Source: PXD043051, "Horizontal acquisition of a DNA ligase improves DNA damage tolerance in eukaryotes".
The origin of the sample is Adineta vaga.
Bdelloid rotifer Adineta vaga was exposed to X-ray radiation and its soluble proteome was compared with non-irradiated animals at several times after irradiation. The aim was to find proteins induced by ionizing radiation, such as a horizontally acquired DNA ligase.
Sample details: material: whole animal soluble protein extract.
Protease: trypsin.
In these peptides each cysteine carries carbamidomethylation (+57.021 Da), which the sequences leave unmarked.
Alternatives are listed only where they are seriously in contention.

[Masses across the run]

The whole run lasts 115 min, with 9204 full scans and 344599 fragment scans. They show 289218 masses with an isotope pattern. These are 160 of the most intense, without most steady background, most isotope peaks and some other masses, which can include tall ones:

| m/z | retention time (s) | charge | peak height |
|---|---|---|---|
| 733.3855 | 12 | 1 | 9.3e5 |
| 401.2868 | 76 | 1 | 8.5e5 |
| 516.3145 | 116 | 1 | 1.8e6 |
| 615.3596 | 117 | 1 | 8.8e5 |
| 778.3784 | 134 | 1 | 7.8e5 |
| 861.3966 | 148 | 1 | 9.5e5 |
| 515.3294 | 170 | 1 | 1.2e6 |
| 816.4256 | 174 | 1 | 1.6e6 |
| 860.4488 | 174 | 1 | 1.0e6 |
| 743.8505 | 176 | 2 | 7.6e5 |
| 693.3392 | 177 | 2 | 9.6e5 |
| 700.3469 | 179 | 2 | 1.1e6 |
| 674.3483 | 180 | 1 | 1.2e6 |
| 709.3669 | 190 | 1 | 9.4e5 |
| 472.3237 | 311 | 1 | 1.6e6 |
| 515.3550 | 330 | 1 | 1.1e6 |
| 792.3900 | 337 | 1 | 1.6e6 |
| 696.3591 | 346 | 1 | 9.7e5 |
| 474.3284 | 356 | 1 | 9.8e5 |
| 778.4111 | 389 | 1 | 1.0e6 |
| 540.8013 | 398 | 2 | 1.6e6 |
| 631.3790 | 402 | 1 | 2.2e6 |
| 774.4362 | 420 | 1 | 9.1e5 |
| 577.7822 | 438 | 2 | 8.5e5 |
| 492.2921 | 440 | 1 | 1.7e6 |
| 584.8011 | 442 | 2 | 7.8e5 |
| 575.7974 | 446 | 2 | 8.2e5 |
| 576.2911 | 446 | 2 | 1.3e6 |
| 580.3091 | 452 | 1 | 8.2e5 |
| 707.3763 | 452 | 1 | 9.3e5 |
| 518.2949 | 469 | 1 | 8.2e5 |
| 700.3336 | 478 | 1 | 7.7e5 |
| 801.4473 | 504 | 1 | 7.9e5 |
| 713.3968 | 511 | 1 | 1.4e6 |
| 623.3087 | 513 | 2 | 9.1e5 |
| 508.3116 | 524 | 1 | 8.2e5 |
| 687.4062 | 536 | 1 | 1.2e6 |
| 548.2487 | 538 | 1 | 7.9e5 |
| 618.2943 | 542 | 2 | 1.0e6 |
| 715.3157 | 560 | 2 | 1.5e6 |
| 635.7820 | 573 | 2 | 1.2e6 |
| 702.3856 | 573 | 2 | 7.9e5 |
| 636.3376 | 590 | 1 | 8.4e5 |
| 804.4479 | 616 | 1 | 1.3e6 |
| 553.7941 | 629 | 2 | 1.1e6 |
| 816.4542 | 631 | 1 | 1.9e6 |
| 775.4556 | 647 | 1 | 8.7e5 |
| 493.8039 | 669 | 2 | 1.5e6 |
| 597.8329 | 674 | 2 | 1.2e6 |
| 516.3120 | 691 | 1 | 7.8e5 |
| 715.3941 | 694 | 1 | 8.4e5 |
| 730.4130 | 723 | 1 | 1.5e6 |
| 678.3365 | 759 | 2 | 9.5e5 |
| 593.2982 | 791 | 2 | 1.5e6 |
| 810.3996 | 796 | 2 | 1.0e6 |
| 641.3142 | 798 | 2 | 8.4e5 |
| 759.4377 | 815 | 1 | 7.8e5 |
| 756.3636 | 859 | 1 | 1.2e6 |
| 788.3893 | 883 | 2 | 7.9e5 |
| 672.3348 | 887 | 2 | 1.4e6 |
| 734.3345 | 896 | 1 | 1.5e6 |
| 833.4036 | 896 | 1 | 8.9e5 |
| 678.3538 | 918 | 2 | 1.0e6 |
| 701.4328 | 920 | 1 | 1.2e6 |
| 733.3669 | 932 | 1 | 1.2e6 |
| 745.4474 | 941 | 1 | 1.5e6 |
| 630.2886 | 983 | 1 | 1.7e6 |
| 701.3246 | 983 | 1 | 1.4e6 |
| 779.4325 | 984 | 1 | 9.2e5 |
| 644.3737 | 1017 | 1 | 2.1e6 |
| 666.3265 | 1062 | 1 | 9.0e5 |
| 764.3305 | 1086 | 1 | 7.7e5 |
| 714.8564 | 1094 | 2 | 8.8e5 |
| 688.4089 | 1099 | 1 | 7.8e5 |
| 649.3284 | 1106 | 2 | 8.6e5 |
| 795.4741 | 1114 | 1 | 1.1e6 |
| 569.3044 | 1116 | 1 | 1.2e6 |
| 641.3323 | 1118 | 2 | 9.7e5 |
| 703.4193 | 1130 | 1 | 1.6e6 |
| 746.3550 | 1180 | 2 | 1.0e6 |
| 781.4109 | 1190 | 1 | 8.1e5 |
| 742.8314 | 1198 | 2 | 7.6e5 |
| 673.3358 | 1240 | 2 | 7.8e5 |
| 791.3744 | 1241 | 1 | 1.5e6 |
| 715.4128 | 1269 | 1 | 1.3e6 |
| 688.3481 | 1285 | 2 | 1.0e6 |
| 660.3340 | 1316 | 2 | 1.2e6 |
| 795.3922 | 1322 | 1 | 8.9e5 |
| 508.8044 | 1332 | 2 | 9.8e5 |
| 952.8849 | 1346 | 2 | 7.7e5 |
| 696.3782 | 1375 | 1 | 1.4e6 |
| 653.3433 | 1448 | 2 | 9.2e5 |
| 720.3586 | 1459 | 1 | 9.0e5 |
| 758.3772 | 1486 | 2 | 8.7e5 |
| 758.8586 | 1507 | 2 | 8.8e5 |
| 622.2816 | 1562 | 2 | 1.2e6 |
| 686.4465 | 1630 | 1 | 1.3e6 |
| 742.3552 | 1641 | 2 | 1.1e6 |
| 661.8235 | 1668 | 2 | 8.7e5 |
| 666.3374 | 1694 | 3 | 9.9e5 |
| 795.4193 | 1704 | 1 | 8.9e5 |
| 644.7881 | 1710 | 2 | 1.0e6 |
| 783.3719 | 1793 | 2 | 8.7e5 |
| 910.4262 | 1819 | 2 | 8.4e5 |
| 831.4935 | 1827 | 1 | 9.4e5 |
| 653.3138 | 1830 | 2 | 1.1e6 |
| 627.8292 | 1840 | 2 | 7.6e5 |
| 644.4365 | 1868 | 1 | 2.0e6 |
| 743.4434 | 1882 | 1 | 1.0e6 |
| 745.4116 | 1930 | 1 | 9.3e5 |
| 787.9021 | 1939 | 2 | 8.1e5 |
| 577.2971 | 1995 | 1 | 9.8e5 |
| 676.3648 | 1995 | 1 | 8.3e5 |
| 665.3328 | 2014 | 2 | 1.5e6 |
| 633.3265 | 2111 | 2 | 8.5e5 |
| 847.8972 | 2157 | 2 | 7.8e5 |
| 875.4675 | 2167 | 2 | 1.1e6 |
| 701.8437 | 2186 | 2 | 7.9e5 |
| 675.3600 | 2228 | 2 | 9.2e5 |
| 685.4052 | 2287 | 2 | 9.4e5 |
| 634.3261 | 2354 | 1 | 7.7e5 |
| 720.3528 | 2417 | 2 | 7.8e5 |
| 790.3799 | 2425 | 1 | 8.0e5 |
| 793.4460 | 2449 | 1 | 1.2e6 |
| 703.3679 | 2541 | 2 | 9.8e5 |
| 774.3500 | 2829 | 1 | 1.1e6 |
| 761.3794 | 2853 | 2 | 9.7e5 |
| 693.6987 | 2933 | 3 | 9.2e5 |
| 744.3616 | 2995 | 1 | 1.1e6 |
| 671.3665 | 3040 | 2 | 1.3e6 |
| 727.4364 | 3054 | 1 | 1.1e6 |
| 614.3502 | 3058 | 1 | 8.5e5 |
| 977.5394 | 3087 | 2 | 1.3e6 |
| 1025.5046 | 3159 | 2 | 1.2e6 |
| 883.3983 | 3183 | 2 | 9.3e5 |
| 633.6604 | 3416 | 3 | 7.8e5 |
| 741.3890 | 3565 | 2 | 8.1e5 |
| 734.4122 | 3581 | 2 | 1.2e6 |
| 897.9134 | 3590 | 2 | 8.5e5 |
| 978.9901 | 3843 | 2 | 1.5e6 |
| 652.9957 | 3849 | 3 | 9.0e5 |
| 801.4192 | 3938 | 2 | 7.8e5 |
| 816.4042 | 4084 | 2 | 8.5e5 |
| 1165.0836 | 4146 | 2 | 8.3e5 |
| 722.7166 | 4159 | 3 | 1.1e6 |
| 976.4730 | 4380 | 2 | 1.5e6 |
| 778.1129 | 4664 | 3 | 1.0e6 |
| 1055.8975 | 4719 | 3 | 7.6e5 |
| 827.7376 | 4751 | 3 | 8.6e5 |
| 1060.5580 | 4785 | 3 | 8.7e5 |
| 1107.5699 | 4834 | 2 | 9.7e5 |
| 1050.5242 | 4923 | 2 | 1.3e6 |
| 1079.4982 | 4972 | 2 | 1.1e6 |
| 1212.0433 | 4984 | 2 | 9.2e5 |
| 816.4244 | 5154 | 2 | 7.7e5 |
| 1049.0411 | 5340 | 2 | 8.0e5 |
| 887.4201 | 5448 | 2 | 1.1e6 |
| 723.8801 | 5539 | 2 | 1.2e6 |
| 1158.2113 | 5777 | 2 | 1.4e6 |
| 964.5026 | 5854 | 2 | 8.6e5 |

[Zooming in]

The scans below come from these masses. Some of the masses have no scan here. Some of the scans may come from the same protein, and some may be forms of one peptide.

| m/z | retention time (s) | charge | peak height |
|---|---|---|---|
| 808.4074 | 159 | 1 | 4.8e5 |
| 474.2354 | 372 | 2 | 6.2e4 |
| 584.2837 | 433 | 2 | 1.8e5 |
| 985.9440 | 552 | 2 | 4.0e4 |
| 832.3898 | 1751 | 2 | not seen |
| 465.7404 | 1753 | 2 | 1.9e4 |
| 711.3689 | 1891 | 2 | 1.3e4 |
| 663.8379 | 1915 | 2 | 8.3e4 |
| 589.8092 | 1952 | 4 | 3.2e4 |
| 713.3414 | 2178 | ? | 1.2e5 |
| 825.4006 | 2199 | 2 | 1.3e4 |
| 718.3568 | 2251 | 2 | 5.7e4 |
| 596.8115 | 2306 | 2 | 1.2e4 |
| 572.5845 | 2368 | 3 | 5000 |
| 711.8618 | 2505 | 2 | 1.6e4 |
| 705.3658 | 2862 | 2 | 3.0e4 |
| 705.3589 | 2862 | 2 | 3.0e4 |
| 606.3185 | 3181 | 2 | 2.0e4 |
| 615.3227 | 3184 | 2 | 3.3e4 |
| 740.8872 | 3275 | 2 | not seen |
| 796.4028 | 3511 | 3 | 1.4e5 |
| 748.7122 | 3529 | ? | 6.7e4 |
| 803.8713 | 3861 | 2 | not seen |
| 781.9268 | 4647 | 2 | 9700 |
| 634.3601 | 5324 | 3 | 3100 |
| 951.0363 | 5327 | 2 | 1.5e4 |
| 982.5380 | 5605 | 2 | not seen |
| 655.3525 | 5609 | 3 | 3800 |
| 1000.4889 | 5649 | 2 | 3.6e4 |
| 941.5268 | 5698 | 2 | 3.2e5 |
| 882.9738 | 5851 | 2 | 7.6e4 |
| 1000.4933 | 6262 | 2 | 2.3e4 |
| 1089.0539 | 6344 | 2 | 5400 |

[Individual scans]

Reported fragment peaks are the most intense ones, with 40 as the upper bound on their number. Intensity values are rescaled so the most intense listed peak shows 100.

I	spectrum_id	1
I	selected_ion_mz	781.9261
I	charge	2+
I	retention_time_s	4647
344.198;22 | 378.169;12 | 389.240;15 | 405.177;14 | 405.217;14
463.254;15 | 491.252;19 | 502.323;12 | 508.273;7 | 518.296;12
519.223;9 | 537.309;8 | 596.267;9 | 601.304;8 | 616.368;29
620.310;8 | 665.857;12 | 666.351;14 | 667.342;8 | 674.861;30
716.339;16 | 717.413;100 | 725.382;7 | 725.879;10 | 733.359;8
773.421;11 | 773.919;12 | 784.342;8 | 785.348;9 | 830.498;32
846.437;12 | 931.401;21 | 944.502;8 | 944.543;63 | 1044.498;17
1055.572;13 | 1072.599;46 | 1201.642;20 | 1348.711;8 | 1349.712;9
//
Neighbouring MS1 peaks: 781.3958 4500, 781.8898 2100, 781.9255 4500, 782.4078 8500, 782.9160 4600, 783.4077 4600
Explained peaks:
y3 389.240
y4 502.323
y5 616.368
y6 717.413
y7 830.498
y8 944.543
y9 1072.599
y10 1201.642
y11 1348.711
y11^2+ 674.861
y12^2+ 725.382
b4 491.252
b6 733.359
b7 846.437
y9-17 1055.572
y11-18^2+ 665.857
y11-17^2+ 666.351
b3-18 344.198
b5-18 601.304
b9-17 1044.498
a4 463.254
internal-TFE 378.169
internal-FEQ 405.177
internal-FEQN 519.223
y12^2+ iso1 725.879
y11 iso1 1349.712
Sequence: LTFEQNITNLIEK - 0.99
Source protein: Ankyrin (IZO911_LOCUS13679, A0A814BCZ8, Adineta steineri)

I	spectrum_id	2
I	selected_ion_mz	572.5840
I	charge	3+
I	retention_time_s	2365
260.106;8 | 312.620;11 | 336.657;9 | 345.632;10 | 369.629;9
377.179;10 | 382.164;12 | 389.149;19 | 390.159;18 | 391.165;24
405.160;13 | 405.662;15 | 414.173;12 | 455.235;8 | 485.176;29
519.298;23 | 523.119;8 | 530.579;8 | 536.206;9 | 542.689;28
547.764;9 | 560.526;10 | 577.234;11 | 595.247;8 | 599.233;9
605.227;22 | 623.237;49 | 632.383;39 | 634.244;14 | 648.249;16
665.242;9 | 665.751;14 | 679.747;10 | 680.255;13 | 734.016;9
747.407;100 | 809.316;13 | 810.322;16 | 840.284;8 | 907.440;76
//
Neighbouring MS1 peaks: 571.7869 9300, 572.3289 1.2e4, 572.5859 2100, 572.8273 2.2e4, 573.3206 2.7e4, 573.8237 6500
Explained peaks:
y4 519.298
y5 632.383
y6 747.407
y7 907.440
b4 536.206
b5 623.237
b6 809.316
b6^2+ 405.160
b7^2+ 485.176
b8^2+ 542.689
b9^2+ 599.233
b5-18 605.227
internal-CV 260.106
internal-CDL 389.149
Sequence: THHCSWCDLCVLK - 0.99
Source protein: Palmitoyltransferase (IZO911_LOCUS1374, A0A818MRM3, Adineta steineri)

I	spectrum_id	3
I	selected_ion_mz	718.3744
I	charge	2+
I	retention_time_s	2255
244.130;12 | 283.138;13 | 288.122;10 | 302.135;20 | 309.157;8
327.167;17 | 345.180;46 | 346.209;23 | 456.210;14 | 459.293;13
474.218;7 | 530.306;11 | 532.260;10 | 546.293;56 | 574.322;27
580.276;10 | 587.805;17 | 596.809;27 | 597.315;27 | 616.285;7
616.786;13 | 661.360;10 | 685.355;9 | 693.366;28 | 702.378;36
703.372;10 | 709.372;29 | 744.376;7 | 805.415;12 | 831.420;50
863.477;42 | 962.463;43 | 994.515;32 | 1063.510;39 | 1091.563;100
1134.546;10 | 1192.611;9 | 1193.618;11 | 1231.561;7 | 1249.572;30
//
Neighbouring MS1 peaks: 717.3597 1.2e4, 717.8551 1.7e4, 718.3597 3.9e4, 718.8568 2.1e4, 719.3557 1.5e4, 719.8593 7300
Explained peaks:
y5 530.306
y6 693.366
y8 863.477
y9 994.515
y10 1091.563
y10^2+ 546.293
y11 1192.611
y11^2+ 596.809
b2 244.130
b3 345.180
y11-18^2+ 587.805
b3-18 327.167
precursor-18^2+ 709.372
y11^2+ iso1 597.315
y11 iso1 1193.618
Sequence: DKTPMGIYQGGIR - 0.99
Source protein: Uncharacterized protein (XAT740_LOCUS45400, A0A815ZB73, Adineta ricciae)

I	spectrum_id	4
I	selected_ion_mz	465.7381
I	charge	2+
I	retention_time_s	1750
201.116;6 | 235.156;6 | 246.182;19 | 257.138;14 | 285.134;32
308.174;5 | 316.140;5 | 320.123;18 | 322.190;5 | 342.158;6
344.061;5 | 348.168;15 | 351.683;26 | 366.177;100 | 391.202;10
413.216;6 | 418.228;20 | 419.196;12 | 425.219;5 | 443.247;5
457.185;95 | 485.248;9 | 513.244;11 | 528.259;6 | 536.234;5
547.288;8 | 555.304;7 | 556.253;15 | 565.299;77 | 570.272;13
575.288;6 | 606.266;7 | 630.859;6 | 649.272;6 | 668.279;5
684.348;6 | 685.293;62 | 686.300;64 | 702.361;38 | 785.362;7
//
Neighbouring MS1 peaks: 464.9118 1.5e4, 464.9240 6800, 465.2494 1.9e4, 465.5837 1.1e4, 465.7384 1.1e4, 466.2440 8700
Explained peaks:
y2 246.182
y4 418.228
y5 565.299
y6 702.361
y6^2+ 351.683
b3 366.177
b4 513.244
b5 570.272
b6 685.293
y5-18 547.288
y6-18 684.348
b3-18 348.168
a4 485.248
internal-HF-28 257.138
internal-HF 285.134
internal-FGD 320.123
internal-HFG 342.158
internal-FGDV 419.196
internal-HFGD 457.185
Sequence: DLHFGDVK - 0.99
Source protein: Uncharacterized protein (XAT740_LOCUS45400, A0A815ZB73, Adineta ricciae)

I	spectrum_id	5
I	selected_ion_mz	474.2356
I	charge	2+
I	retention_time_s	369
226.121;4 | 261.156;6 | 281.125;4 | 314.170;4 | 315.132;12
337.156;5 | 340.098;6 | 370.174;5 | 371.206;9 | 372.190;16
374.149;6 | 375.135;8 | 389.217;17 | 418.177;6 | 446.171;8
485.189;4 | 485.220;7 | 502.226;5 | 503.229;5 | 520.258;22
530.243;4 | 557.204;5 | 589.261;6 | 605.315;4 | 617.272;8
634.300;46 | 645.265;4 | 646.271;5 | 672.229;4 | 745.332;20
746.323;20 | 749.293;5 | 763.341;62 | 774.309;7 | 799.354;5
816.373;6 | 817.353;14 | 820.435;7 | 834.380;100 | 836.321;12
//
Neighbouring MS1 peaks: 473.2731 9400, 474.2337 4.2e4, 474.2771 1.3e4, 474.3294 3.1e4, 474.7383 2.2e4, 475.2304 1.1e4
Explained peaks:
y2 261.156
y3 389.217
y4 520.258
y5 634.300
y6 763.341
y7 834.380
b3 314.170
y3-18 371.206
y3-17 372.190
y4-17 503.229
y5-17 617.272
y6-18 745.332
y6-17 746.323
y7-18 816.373
y7-17 817.353
internal-AEN 315.132
internal-NMQ 374.149
internal-ENM 375.135
internal-AENM 446.171
Sequence: LAENMQNK - 0.99
Source protein: VWFA domain-containing protein (EDS130_LOCUS9209, A0A814JT16, Adineta ricciae)

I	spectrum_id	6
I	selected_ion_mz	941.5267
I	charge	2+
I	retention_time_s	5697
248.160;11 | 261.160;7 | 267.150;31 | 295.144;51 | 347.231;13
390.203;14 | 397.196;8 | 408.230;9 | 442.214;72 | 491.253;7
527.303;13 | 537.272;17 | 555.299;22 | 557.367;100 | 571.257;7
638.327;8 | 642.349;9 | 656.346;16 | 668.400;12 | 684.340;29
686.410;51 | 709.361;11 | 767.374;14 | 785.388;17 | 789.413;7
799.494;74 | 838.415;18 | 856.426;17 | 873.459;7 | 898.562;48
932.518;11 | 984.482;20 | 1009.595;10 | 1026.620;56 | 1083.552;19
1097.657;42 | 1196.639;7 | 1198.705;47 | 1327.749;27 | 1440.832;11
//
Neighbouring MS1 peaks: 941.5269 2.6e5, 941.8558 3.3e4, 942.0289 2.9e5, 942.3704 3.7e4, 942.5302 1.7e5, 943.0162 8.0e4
Explained peaks: no ion series assigned
Sequence: unidentified

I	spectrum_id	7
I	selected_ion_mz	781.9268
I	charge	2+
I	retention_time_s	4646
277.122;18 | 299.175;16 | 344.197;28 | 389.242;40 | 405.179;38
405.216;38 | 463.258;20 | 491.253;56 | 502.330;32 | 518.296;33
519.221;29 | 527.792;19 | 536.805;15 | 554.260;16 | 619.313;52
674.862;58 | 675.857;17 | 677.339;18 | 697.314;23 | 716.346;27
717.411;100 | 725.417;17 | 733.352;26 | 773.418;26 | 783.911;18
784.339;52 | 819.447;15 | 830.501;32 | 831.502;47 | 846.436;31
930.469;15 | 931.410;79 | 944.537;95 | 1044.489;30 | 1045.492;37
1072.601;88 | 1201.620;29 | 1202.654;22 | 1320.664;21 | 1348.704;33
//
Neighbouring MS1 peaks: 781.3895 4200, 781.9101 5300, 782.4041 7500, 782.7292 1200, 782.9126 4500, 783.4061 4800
The same precursor as scan 1 and at about the same time. The peaks in common include scan 1's y4, y6, y7, y8, y9, y10, y11 and y11^2+.
Explained peaks:
y3 389.242
y4 502.330
y6 717.411
y7 830.501
y8 944.537
y9 1072.601
y9^2+ 536.805
y10 1201.620
y11 1348.704
y11^2+ 674.862
b4 491.253
b5 619.313
b6 733.352
b7 846.436
y9-18^2+ 527.792
b3-18 344.197
b8-17 930.469
b9-17 1044.489
a4 463.258
precursor-17^2+ 773.418
internal-FEQ 405.179
internal-FEQN 519.221
b9-17 iso1 1045.492
Sequence: LTFEQNITNLIEK - 0.99
Source protein: Ankyrin (IZO911_LOCUS13679, A0A814BCZ8, Adineta steineri)

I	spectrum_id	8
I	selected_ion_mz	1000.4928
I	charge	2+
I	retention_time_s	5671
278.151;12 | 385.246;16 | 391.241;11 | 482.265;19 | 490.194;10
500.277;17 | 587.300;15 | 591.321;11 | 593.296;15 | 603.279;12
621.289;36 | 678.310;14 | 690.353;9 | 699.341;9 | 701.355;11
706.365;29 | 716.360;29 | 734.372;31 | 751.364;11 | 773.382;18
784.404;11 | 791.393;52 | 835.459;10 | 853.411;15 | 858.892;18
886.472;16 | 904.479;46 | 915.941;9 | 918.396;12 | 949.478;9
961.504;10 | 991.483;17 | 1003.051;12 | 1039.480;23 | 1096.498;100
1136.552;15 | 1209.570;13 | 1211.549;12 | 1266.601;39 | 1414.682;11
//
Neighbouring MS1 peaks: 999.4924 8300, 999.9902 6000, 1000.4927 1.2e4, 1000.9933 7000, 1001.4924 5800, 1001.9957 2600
Explained peaks:
y2 278.151
y3 391.241
y5 591.321
y7 853.411
y9 1039.480
y10 1096.498
y11 1209.570
y12 1266.601
y16^2+ 858.892
b4 385.246
b5 500.277
b6 587.300
b7 734.372
b8 791.393
b9 904.479
b10 961.504
b5-18 482.265
b7-18 716.360
b8-18 773.382
b9-18 886.472
precursor-18^2+ 991.483
Sequence: GIITDSFGIGADFDAEIMK - 0.99
Source protein: VWFA domain-containing protein (EDS130_LOCUS9209, A0A814JT16, Adineta ricciae)

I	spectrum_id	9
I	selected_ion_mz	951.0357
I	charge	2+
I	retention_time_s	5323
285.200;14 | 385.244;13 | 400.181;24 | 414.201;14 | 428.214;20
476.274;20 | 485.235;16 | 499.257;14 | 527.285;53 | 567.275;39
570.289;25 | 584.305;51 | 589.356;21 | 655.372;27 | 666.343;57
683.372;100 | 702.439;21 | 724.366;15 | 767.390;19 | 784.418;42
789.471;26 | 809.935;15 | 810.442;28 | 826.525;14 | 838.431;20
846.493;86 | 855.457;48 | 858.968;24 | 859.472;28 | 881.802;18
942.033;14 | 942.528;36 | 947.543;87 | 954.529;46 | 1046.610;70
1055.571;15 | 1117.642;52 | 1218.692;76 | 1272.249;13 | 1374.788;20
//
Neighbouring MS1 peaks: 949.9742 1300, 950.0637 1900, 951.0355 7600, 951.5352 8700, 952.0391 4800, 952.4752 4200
Explained peaks:
y4 476.274
y5 589.356
y6 702.439
y7 789.471
y8 846.493
y9 947.543
y10 1046.610
y11 1117.642
y12 1218.692
y14 1374.788
y17^2+ 858.968
b5 527.285
b6 584.305
b7 683.372
b8 784.418
b9 855.457
b10 954.529
b11 1055.571
b6-17 567.275
b7-17 666.343
b8-17 767.390
b9-17 838.431
precursor-18^2+ 942.033
precursor-17^2+ 942.528
internal-VNEG 400.181
internal-AVNE 414.201
y17^2+ iso1 859.472
Sequence: LAVNEGVTAVTGSILESLK - 0.99
Source protein: Ankyrin (IZO911_LOCUS13679, A0A814BCZ8, Adineta steineri)

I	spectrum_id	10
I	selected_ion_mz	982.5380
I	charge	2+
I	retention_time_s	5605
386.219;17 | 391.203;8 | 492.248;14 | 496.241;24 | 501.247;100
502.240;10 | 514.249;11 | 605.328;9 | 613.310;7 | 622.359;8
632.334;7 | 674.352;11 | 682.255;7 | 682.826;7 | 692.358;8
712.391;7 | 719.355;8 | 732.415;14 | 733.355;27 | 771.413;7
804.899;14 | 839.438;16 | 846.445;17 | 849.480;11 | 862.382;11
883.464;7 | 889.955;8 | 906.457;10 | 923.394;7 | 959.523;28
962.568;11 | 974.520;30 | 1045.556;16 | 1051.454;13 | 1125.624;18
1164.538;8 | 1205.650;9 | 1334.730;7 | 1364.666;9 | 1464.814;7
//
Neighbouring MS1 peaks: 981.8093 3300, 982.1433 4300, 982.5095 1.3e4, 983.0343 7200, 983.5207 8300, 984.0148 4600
Explained peaks:
y5 622.359
y7 849.480
y8 962.568
y9 1125.624
y12^2+ 732.415
b3 386.219
b4 501.247
b7 839.438
b13^2+ 771.413
y5-17 605.328
Sequence: AKWDPLQYLNLAQYLK - 0.90
Source protein: Uncharacterized protein (XAT740_LOCUS45400, A0A815ZB73, Adineta ricciae)

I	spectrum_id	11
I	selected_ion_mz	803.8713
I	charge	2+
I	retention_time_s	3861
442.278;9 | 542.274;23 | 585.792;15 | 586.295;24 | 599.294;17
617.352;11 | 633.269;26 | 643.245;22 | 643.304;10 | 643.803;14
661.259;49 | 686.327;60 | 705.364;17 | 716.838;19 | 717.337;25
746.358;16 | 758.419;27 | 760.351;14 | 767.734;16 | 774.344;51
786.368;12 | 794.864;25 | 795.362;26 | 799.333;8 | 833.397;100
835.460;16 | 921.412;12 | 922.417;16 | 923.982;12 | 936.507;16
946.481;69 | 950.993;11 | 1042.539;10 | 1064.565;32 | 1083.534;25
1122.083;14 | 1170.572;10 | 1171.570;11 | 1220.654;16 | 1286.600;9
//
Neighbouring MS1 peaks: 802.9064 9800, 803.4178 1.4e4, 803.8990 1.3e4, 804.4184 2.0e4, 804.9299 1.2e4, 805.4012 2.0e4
Explained peaks: no ion series assigned
Sequence: not identified

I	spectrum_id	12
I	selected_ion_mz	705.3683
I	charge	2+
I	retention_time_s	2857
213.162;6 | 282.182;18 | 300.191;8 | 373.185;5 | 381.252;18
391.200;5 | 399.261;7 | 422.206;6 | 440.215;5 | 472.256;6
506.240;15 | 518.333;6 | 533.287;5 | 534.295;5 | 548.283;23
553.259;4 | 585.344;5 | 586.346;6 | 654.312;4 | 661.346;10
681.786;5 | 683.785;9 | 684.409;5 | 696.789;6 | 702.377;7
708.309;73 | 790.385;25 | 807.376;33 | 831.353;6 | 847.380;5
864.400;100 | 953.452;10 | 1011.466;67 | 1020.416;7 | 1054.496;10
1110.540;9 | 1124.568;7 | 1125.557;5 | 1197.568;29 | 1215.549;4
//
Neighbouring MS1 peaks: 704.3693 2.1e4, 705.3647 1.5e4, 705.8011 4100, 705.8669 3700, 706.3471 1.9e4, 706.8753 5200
Explained peaks:
y5 548.283
y6 708.309
y7 807.376
y8 864.400
y9 1011.466
y9^2+ 506.240
y10 1110.540
y11 1197.568
b2 213.162
b3 300.191
b4 399.261
y8-17 847.380
b3-18 282.182
b4-18 381.252
b6-18 585.344
b7-18 684.409
internal-SVFG 391.200
Sequence: LVSVFGVCGSQTR - 0.99
Source protein: VWFA domain-containing protein (EDS130_LOCUS9209, A0A814JT16, Adineta ricciae)

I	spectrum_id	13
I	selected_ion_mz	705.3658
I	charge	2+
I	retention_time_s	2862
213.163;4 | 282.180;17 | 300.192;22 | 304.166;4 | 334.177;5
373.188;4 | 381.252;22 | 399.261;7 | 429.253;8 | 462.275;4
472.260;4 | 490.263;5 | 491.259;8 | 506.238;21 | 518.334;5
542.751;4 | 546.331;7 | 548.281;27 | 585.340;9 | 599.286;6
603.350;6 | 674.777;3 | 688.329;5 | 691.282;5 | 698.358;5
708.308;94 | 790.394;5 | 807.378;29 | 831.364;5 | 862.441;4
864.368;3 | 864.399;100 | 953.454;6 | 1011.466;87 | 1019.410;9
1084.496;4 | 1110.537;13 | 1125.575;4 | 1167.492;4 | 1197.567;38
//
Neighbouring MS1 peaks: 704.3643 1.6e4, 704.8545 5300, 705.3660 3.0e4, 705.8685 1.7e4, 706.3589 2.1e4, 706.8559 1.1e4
Same precursor as scan 12 and at about the same time. The peaks in common include that scan's y5, y6, y7, y8, y9, y9^2+, y10 and y11.
Explained peaks:
y4 491.259
y5 548.281
y6 708.308
y7 807.378
y8 864.399
y9 1011.466
y9^2+ 506.238
y10 1110.537
y11 1197.567
y11^2+ 599.286
b2 213.163
b3 300.192
b4 399.261
b5 546.331
b6 603.350
b8 862.441
y6-17 691.282
b3-18 282.180
b4-18 381.252
b6-18 585.340
a5 518.334
internal-VFG 304.166
internal-SVF 334.177
Sequence: LVSVFGVCGSQTR - 0.99
Source protein: VWFA domain-containing protein (EDS130_LOCUS9209, A0A814JT16, Adineta ricciae)

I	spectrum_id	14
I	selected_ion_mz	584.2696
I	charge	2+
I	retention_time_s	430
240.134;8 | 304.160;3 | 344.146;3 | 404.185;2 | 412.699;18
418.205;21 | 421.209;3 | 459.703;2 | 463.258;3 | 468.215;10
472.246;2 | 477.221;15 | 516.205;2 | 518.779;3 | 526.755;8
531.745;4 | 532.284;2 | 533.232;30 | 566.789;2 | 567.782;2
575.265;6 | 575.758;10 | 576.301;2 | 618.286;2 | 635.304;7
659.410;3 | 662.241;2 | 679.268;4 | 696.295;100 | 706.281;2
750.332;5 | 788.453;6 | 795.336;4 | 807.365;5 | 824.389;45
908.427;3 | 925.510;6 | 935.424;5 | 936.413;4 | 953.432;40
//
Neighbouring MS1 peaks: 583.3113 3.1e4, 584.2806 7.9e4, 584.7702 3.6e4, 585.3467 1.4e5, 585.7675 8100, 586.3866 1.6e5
Explained peaks:
y2 304.160
y3 418.205
y4 533.232
y5 696.295
y6 824.389
y6^2+ 412.699
y7 953.432
y7^2+ 477.221
b3 344.146
b4 472.246
b5 635.304
b6 750.332
y4-17 516.205
y5-17 679.268
y6-17 807.365
y6-17^2+ 404.185
y7-18 935.424
y7-17 936.413
y7-18^2+ 468.215
precursor-18^2+ 575.265
precursor-17^2+ 575.758
internal-EKY 421.209
Sequence: E(me)AEKYDNER - 0.90
Source protein: VWFA domain-containing protein (EDS130_LOCUS9209, A0A814JT16, Adineta ricciae)

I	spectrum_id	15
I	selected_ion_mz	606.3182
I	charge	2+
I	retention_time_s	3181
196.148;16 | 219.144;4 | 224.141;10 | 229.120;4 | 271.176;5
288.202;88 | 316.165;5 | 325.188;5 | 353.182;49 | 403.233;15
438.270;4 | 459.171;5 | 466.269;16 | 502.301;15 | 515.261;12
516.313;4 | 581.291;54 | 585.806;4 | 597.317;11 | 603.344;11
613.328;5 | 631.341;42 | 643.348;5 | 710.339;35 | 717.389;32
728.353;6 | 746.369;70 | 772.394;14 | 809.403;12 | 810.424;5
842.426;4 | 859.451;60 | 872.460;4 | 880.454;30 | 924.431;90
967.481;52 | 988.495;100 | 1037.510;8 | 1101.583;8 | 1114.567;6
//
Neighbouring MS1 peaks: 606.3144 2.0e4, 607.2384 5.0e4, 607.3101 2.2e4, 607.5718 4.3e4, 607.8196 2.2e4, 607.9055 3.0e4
Explained peaks: no ion series assigned
Sequence: unidentified

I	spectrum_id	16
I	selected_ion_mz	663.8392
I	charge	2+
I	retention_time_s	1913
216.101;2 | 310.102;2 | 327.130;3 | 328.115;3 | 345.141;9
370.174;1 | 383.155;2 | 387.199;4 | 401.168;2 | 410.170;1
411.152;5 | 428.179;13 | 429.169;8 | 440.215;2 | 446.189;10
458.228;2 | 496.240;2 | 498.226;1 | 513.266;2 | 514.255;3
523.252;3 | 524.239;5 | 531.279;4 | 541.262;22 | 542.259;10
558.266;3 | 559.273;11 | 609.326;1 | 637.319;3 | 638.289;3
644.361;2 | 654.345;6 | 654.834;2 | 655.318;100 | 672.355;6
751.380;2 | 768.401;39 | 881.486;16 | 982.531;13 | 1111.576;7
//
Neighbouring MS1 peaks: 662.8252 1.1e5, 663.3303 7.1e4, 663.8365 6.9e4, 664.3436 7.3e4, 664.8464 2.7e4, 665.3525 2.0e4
Explained peaks:
y3 387.199
y5 558.266
y6 655.318
y7 768.401
y8 881.486
y9 982.531
y10 1111.576
b2 216.101
b3 345.141
b4 446.189
b5 559.273
b6 672.355
y3-17 370.174
y6-17 638.289
y7-17 751.380
b3-18 327.130
b3-17 328.115
b4-18 428.179
b5-18 541.262
b6-18 654.345
a5 531.279
a6 644.361
precursor-18^2+ 654.834
internal-NETI 458.228
Sequence: TNETIIPGNPDR - 0.99
Source protein: Uncharacterized protein (XAT740_LOCUS45400, A0A815ZB73, Adineta ricciae)

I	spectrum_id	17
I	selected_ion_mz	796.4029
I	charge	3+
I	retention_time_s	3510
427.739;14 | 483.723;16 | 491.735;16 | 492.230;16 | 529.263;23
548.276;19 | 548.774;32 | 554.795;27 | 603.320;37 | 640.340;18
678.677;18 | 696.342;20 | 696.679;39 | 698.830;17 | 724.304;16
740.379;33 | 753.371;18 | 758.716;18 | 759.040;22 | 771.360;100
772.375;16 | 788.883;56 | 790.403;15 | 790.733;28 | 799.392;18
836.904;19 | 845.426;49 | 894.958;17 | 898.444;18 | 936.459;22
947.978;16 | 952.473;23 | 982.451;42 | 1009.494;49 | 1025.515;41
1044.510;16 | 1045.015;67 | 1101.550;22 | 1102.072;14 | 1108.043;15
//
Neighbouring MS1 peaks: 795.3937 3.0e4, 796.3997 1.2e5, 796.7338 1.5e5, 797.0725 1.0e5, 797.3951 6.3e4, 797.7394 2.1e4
Explained peaks:
y5 603.320
y6 740.379
y9 1025.515
y20^2+ 1044.510
y20^3+ 696.679
b18^2+ 936.459
precursor-18^3+ 790.403
precursor-17^3+ 790.733
Sequence: IWGHNDIVAGAS(fo)LGDLHSNNLR - 0.30
Source protein: VWFA domain-containing protein (EDS130_LOCUS9209, A0A814JT16, Adineta ricciae), if the peptide is right

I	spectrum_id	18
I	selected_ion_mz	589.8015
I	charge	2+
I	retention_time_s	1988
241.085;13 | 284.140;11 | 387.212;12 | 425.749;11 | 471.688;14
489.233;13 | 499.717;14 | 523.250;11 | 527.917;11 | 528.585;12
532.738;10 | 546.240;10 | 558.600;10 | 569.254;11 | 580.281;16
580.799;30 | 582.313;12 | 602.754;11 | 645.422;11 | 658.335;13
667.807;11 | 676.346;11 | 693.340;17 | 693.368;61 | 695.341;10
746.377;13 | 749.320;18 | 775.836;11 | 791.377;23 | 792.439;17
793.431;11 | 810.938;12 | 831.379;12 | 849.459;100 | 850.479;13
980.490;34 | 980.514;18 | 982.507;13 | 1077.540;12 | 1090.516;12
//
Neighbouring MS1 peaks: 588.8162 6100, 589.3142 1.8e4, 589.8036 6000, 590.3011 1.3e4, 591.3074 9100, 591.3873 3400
Explained peaks:
y6 693.368
y7 792.439
y8 849.459
y9 980.490
y10 1077.540
y6-17 676.346
precursor-18^2+ 580.799
Sequence: TPMGVYQGGIR - 0.95
Source protein: a variant or close relative of Uncharacterized protein (XAT740_LOCUS45400, A0A815ZB73, Adineta ricciae)

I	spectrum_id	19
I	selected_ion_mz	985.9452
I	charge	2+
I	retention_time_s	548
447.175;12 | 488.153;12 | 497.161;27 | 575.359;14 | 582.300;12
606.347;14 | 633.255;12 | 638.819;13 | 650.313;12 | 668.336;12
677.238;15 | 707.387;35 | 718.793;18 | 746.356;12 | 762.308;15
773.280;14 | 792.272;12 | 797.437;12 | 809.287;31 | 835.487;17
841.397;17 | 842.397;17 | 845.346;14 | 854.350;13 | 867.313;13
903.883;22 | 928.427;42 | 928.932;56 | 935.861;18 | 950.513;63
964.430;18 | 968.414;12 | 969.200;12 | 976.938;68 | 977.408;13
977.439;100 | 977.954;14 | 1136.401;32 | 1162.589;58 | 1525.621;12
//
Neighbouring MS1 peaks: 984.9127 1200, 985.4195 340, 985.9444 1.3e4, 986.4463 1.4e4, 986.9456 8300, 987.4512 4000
Explained peaks: no ion series assigned
Sequence: unassigned

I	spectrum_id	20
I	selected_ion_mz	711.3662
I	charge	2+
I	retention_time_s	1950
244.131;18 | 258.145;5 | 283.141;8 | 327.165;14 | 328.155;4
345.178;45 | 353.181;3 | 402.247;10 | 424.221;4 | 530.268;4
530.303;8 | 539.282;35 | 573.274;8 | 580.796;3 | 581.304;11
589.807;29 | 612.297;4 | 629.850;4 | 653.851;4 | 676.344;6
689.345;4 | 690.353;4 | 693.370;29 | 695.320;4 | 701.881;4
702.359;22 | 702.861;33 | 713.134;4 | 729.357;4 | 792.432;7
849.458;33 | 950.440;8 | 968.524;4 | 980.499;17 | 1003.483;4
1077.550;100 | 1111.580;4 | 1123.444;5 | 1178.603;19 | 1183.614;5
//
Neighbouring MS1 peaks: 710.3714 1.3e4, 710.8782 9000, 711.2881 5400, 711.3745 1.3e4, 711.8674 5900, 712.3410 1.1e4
Against scan 18, the neutral mass is about 243.13 Da heavier. Recurring here: that scan's y6, y7, y8, y9 and y10.
Explained peaks:
y4 402.247
y5 530.303
y6 693.370
y7 792.432
y8 849.458
y9 980.499
y10 1077.550
y10^2+ 539.282
y11 1178.603
y11^2+ 589.807
y12^2+ 653.851
b2 244.131
b3 345.178
b5 573.274
b7 729.357
y6-17 676.344
y11-18^2+ 580.796
b3-18 327.165
b3-17 328.155
b4-18 424.221
precursor-18^2+ 702.359
precursor-17^2+ 702.861
Sequence: DKTPMGVYQGGIR - 0.99
Source protein: a variant or close relative of Uncharacterized protein (XAT740_LOCUS45400, A0A815ZB73, Adineta ricciae)

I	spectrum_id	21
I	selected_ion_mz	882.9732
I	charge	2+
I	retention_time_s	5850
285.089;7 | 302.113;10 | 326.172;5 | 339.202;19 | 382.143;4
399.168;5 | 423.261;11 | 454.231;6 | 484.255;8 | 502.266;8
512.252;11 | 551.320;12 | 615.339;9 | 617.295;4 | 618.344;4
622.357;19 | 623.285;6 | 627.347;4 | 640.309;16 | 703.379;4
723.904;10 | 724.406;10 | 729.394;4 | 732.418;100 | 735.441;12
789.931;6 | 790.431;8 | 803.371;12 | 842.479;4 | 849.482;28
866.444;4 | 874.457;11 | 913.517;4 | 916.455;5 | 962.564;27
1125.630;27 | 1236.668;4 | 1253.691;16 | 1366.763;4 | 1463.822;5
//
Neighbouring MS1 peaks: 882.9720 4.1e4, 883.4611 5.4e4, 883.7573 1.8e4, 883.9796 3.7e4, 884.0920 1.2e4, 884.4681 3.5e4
Against scan 10, this peptide measures about 199.13 Da lighter. Shared peaks include that scan's y5, y7, y8, y9 and y12^2+. Shifted by that mass: that scan's b4 to 302.113 (b2 here), b7 to 640.309 (b5 here).
Explained peaks:
y3 423.261
y4 551.320
y5 622.357
y6 735.441
y7 849.482
y8 962.564
y9 1125.630
y10 1253.691
y10^2+ 627.347
y11 1366.763
y12 1463.822
y12^2+ 732.418
y13^2+ 789.931
b2 302.113
b3 399.168
b4 512.252
b5 640.309
b6 803.371
b7 916.455
y10-17 1236.668
y12-17^2+ 723.904
b5-17 623.285
a4 484.255
precursor-17^2+ 874.457
internal-DPL 326.172
internal-PLQ 339.202
internal-DPLQ 454.231
internal-PLQY 502.266
internal-PLQYLN 729.394
y12-17^2+ iso1 724.406
y13^2+ iso1 790.431
Sequence: WDPLQYLNLAQYLK - 0.99
Source protein: Uncharacterized protein (XAT740_LOCUS45400, A0A815ZB73, Adineta ricciae)

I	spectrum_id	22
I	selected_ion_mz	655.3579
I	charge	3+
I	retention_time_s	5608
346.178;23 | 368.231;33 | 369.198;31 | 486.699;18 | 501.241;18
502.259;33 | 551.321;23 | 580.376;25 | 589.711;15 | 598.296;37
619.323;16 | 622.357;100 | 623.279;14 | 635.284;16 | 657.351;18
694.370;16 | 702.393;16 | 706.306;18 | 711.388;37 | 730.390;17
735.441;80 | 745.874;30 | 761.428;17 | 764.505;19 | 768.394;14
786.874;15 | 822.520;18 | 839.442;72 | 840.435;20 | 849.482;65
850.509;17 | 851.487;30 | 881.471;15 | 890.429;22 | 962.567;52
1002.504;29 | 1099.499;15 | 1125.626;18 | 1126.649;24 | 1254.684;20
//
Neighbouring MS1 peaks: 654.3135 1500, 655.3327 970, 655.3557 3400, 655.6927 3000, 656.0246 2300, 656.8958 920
Same neutral mass as scan 10, in a different charge state and at about the same time. The peaks in common include scan 10's b4, b7, y5, y7, y8 and y9.
Explained peaks:
y4 551.321
y5 622.357
y6 735.441
y7 849.482
y8 962.567
y9 1125.626
b4 501.241
b5 598.296
b6 711.388
b7 839.442
b8 1002.504
b3-17 369.198
Sequence: AKWDPLQYLNLAQYLK - 0.99
Source protein: Uncharacterized protein (XAT740_LOCUS45400, A0A815ZB73, Adineta ricciae)

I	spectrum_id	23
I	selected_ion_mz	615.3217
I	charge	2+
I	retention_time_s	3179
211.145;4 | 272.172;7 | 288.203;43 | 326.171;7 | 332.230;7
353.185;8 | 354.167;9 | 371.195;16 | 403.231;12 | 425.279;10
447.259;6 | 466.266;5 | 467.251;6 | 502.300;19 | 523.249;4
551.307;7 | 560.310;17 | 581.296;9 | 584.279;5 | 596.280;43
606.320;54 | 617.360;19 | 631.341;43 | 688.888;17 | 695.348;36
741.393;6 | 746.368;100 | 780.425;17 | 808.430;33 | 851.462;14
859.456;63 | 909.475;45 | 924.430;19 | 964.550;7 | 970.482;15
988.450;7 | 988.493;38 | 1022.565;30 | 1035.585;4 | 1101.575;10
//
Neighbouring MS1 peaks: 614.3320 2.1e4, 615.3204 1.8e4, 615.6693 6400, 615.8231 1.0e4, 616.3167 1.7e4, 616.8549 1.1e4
Explained peaks:
y2 288.203
y3 403.231
y4 502.300
y5 631.341
y6 746.368
y7 859.456
y8 988.493
y9 1101.575
b3 371.195
y8-18 970.482
b3-18 353.185
b3-17 354.167
b4-18 466.266
b4-17 467.251
b5-18 581.296
b8-18 924.430
precursor-18^2+ 606.320
Sequence: QLEIDEVDIR - 0.50; alternatively QIEIDEVDIR - 0.50
Source protein: Uncharacterized protein (EDS130_LOCUS13662, A0A814F1K3, Adineta ricciae)

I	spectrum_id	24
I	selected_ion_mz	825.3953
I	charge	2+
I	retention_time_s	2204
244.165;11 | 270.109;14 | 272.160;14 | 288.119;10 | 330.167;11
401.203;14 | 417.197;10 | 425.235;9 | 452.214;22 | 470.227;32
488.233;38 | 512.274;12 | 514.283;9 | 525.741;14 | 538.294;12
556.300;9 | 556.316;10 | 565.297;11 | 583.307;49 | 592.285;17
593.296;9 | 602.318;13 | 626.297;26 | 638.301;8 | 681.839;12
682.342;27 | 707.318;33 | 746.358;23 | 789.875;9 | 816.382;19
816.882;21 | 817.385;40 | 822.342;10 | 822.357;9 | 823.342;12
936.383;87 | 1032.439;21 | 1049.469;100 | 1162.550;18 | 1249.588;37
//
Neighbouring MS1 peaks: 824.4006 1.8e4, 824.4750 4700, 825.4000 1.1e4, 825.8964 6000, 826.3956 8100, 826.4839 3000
Explained peaks:
y4 592.285
y5 707.318
y6 822.342
y7 936.383
y8 1049.469
y9 1162.550
y10 1249.588
y11^2+ 681.839
y12^2+ 746.358
y13^2+ 789.875
b3 288.119
b4 401.203
b5 488.233
y8-17 1032.439
b3-18 270.109
b5-18 470.227
b6-18 583.307
precursor-18^2+ 816.382
precursor-17^2+ 816.882
internal-SEL 330.167
internal-SELS 417.197
precursor-17^2+ iso1 817.385
Sequence: ASELSILNDDECKR - 0.99
Source protein: Uncharacterized protein (JYZ213_LOCUS15884, A0A814GNM6, Adineta steineri)

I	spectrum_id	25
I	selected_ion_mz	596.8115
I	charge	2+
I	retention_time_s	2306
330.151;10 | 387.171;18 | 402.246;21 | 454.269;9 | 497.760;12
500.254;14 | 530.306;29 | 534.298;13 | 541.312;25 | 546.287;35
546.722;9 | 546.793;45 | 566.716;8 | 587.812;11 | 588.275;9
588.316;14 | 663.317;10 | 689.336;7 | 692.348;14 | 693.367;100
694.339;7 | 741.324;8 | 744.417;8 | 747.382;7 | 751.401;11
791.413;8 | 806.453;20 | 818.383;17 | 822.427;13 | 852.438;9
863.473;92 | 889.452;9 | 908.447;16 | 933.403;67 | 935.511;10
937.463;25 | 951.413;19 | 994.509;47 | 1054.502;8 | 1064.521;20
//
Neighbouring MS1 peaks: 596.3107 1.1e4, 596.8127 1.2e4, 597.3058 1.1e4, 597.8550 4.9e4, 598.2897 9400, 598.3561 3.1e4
Relative to scan 3, this peptide measures about 243.13 Da lighter. Recurring here: scan 3's y5, y6, y8, y9 and y10^2+.
Explained peaks:
y4 402.246
y5 530.306
y6 693.367
y7 806.453
y8 863.473
y9 994.509
y9^2+ 497.760
y10^2+ 546.287
b3 330.151
b4 387.171
b5 500.254
b6 663.317
y10^2+ iso1 546.793
Sequence: TPMGIYQGGIR - 0.99
Source protein: Uncharacterized protein (XAT740_LOCUS45400, A0A815ZB73, Adineta ricciae)

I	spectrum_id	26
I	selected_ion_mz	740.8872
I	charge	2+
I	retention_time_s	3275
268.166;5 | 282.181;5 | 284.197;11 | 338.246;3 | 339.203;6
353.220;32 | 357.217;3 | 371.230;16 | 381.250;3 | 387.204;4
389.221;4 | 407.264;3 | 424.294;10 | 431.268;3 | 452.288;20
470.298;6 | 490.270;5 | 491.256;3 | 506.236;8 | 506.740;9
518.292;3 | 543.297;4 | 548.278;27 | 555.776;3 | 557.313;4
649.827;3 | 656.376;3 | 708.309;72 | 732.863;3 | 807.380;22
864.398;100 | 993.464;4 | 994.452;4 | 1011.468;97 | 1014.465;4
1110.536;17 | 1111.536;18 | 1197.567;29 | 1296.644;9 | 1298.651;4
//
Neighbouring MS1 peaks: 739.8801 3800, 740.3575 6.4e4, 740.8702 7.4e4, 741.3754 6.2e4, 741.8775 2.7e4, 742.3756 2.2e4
Compared with scan 12, the neutral mass is about 71.04 Da heavier. Shared peaks include that scan's y5, y6, y7, y8, y9, y9^2+, y10 and y11. Shifted by that mass: scan 12's b2 to 284.197 (b3 here), b3 to 371.230 (b4 here), b4 to 470.298 (b5 here).
Explained peaks:
y4 491.256
y5 548.278
y6 708.309
y7 807.380
y8 864.398
y9 1011.468
y9^2+ 506.236
y10 1110.536
y10^2+ 555.776
y11 1197.567
y12 1296.644
b3 284.197
b4 371.230
b5 470.298
y3-17 387.204
y9-18 993.464
y9-17 994.452
b4-18 353.220
b5-18 452.288
b7-18 656.376
y9^2+ iso1 506.740
y10 iso1 1111.536
Sequence: ALVSVFGVCGSQTR - 0.99
Source protein: VWFA domain-containing protein (EDS130_LOCUS9209, A0A814JT16, Adineta ricciae)

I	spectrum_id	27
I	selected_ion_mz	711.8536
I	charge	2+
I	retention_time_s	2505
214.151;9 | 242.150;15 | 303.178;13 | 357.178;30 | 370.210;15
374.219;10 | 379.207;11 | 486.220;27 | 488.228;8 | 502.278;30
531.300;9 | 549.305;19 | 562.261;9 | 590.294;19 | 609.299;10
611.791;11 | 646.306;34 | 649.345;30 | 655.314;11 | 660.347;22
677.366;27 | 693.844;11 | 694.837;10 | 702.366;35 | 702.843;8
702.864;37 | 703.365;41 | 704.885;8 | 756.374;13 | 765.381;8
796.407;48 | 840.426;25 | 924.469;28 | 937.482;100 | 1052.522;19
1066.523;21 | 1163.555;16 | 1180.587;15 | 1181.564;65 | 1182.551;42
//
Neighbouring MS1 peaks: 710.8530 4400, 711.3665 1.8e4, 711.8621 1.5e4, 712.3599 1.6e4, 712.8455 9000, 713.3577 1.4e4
Explained peaks:
y3 379.207
y5 549.305
y6 677.366
y7 840.426
y8 937.482
y9 1066.523
y10 1181.564
y11^2+ 655.314
b2 242.150
b3 357.178
b4 486.220
y5-18 531.300
y6-17 660.347
y10-18 1163.555
y11-18^2+ 646.306
a2 214.151
precursor-18^2+ 702.843
Sequence: IQDEPYQGLTMK - 0.99
Source protein: Large ribosomal subunit protein uL11m (EDS130_LOCUS18637, A0A816DGX2, Adineta ricciae)

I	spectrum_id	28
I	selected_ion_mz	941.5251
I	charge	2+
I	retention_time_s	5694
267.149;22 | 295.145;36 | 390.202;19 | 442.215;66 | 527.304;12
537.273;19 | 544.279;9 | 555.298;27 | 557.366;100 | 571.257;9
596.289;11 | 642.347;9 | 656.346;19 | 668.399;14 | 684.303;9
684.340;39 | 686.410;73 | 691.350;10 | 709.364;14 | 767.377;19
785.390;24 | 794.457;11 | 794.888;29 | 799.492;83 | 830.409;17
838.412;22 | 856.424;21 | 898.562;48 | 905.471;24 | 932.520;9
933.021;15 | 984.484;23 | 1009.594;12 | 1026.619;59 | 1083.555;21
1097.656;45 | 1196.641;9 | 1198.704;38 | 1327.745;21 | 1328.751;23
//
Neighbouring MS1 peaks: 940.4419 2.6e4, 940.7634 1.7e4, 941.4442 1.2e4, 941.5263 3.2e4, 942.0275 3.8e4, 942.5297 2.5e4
Explained peaks: no ion series assigned
Sequence: unknown

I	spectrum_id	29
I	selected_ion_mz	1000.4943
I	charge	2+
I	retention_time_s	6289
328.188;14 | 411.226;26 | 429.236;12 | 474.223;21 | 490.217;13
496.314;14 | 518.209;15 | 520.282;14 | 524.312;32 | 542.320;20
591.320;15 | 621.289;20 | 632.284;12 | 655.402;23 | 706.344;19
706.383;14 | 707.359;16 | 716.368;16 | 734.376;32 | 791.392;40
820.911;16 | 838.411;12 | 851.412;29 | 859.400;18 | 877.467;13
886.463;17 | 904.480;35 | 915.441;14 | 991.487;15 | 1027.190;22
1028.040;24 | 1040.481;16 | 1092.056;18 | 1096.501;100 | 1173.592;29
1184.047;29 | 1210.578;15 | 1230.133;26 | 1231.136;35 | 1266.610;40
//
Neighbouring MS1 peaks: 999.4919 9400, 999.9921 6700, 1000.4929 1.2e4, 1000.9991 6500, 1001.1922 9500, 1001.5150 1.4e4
The same precursor as scan 8, but 10 min later. Recurring here: that scan's b7, b8, b9, y5, y10 and y12.
Explained peaks:
y4 520.282
y5 591.320
y6 706.344
y10 1096.501
y12 1266.610
y17^2+ 915.441
b7 734.376
b8 791.392
b9 904.480
b7-18 716.368
b9-18 886.463
a7 706.383
precursor-18^2+ 991.487
Sequence: GIITDSFGIGADFDAEIMK - 0.90
Source protein: VWFA domain-containing protein (EDS130_LOCUS9209, A0A814JT16, Adineta ricciae)

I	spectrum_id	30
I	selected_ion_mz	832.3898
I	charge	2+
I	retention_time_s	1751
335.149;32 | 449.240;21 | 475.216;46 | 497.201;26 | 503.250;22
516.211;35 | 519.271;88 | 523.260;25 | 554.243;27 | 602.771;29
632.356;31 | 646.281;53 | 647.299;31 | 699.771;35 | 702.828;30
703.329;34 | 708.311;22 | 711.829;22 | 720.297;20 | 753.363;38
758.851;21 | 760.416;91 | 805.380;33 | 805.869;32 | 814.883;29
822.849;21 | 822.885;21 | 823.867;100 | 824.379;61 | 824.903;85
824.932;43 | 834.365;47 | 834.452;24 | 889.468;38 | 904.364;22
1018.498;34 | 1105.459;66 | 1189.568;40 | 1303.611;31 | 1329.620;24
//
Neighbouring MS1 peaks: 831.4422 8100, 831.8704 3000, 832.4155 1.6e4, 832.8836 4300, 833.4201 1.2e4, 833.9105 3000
Explained peaks:
y2 335.149
y4 519.271
y5 632.356
y6 760.416
y7 889.468
y8 1018.498
y10 1189.568
y11 1303.611
y12^2+ 702.828
y13^2+ 753.363
b5 475.216
b7 646.281
b9 904.364
b13 1329.620
precursor-17^2+ 823.867
y12^2+ iso1 703.329
Sequence: SATTNGNEEQLAICR - 0.99
Source protein: Uncharacterized protein (IZO911_LOCUS10898, A0A813Y4B9, Adineta steineri)

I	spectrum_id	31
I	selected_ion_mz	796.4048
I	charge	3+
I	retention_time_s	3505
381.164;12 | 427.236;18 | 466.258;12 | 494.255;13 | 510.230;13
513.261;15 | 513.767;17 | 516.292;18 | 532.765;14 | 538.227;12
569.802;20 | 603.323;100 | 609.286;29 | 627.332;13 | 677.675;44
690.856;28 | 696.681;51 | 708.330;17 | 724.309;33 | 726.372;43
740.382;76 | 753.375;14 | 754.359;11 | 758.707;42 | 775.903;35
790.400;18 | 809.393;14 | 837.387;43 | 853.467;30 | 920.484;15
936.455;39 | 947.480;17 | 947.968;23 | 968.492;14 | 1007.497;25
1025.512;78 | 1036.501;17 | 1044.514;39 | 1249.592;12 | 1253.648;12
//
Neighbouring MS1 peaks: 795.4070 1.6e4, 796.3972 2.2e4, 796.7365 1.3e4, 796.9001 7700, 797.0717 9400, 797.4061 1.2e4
Explained peaks:
y4 516.292
y5 603.323
y6 740.382
y7 853.467
y7^2+ 427.236
y8 968.492
y9 1025.512
y9^2+ 513.261
y10^2+ 569.802
y18^2+ 947.480
y19^3+ 677.675
y20^2+ 1044.514
y20^3+ 696.681
y21^3+ 758.707
b4 494.255
b12 1249.592
b18^2+ 936.455
y9-18 1007.497
a4 466.258
precursor-18^3+ 790.400
y9^2+ iso1 513.767
Sequence: IWGHNDIVAGAS(fo)LGDLHSNNLR - 0.35
Source protein: VWFA domain-containing protein (EDS130_LOCUS9209, A0A814JT16, Adineta ricciae), if the peptide is right

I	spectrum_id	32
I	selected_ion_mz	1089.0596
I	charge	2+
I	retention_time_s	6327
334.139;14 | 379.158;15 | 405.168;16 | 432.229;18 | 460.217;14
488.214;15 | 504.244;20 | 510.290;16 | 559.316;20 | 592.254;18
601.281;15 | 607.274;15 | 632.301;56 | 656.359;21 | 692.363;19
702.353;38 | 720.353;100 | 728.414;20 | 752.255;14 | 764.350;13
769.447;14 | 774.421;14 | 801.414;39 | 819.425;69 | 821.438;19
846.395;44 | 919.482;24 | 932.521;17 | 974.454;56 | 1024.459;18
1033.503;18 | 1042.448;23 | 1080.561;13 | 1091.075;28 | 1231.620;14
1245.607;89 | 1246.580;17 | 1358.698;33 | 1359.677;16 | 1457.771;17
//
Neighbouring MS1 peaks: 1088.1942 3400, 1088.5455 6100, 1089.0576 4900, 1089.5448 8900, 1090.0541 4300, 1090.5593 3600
Explained peaks: no ion series assigned
Sequence: no confident match

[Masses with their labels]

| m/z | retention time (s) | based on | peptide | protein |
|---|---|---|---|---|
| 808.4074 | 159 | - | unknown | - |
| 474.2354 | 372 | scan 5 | LAENMQNK | VWFA domain-containing protein (A0A814JT16) |
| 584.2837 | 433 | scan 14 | E(me)AEKYDNER | VWFA domain-containing protein (A0A814JT16) |
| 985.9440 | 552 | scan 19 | unknown | - |
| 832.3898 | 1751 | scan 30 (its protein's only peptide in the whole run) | SATTNGNEEQLAICR | Uncharacterized protein (A0A813Y4B9) (rests on one peptide) |
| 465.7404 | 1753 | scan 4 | DLHFGDVK | Uncharacterized protein (A0A815ZB73) |
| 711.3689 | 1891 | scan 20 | DKTPMGVYQGGIR | a variant or close relative of Uncharacterized protein (A0A815ZB73) |
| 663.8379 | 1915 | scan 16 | TNETIIPGNPDR | Uncharacterized protein (A0A815ZB73) |
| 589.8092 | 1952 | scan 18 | TPMGVYQGGIR | a variant or close relative of Uncharacterized protein (A0A815ZB73) |
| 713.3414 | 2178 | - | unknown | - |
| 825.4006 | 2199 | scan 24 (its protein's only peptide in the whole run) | ASELSILNDDECKR | Uncharacterized protein (A0A814GNM6) (rests on one peptide) |
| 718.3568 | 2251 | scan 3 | DKTPMGIYQGGIR | Uncharacterized protein (A0A815ZB73) |
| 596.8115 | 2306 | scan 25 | TPMGIYQGGIR | Uncharacterized protein (A0A815ZB73) |
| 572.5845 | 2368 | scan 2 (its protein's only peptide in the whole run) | THHCSWCDLCVLK | Palmitoyltransferase (A0A818MRM3) (rests on one peptide) |
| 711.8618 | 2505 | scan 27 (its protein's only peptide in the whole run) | IQDEPYQGLTMK | Large ribosomal subunit protein uL11m (A0A816DGX2) (rests on one peptide) |
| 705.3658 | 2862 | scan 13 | LVSVFGVCGSQTR | VWFA domain-containing protein (A0A814JT16) |
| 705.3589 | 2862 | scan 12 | LVSVFGVCGSQTR | VWFA domain-containing protein (A0A814JT16) |
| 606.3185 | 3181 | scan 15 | unknown | - |
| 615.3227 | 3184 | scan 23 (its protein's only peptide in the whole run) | QLEIDEVDIR (I or L uncertain) | Uncharacterized protein (A0A814F1K3) (rests on one peptide) |
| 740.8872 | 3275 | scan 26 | ALVSVFGVCGSQTR | VWFA domain-containing protein (A0A814JT16) |
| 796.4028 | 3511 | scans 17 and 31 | IWGHNDIVAGAS(fo)LGDLHSNNLR (only a guess) | VWFA domain-containing protein (A0A814JT16), if the peptide is right |
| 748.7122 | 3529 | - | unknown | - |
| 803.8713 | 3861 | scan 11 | unknown | - |
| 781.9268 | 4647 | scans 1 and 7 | LTFEQNITNLIEK | Ankyrin (A0A814BCZ8) |
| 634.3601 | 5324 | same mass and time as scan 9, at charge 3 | LAVNEGVTAVTGSILESLK | Ankyrin (A0A814BCZ8) |
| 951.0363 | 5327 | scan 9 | LAVNEGVTAVTGSILESLK | Ankyrin (A0A814BCZ8) |
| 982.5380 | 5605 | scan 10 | AKWDPLQYLNLAQYLK | Uncharacterized protein (A0A815ZB73) |
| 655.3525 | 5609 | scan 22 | AKWDPLQYLNLAQYLK | Uncharacterized protein (A0A815ZB73) |
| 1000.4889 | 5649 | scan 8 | GIITDSFGIGADFDAEIMK | VWFA domain-containing protein (A0A814JT16) |
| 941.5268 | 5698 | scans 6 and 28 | unknown | - |
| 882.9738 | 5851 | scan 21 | WDPLQYLNLAQYLK | Uncharacterized protein (A0A815ZB73) |
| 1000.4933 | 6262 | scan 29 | GIITDSFGIGADFDAEIMK | VWFA domain-containing protein (A0A814JT16) |
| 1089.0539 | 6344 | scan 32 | unknown | - |

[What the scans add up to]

- Scans 1, 7 and 9: 2 peptides of Ankyrin (IZO911_LOCUS13679, A0A814BCZ8, Adineta steineri). These scans cover residues 2534-2546 and 2569-2587 of its 8956 residues.
- Scans 3, 4, 10, 16, 18, 20, 21, 22 and 25: 8 peptides of Uncharacterized protein (XAT740_LOCUS45400, A0A815ZB73, Adineta ricciae) or of its close relatives.
- Scans 5, 8, 12, 13, 14, 26 and 29: 5 peptides of VWFA domain-containing protein (EDS130_LOCUS9209, A0A814JT16, Adineta ricciae). These scans cover residues 178-196, 222-235, 375-383 and 392-399 of its 433 residues. Scans 17 and 31 may belong here too.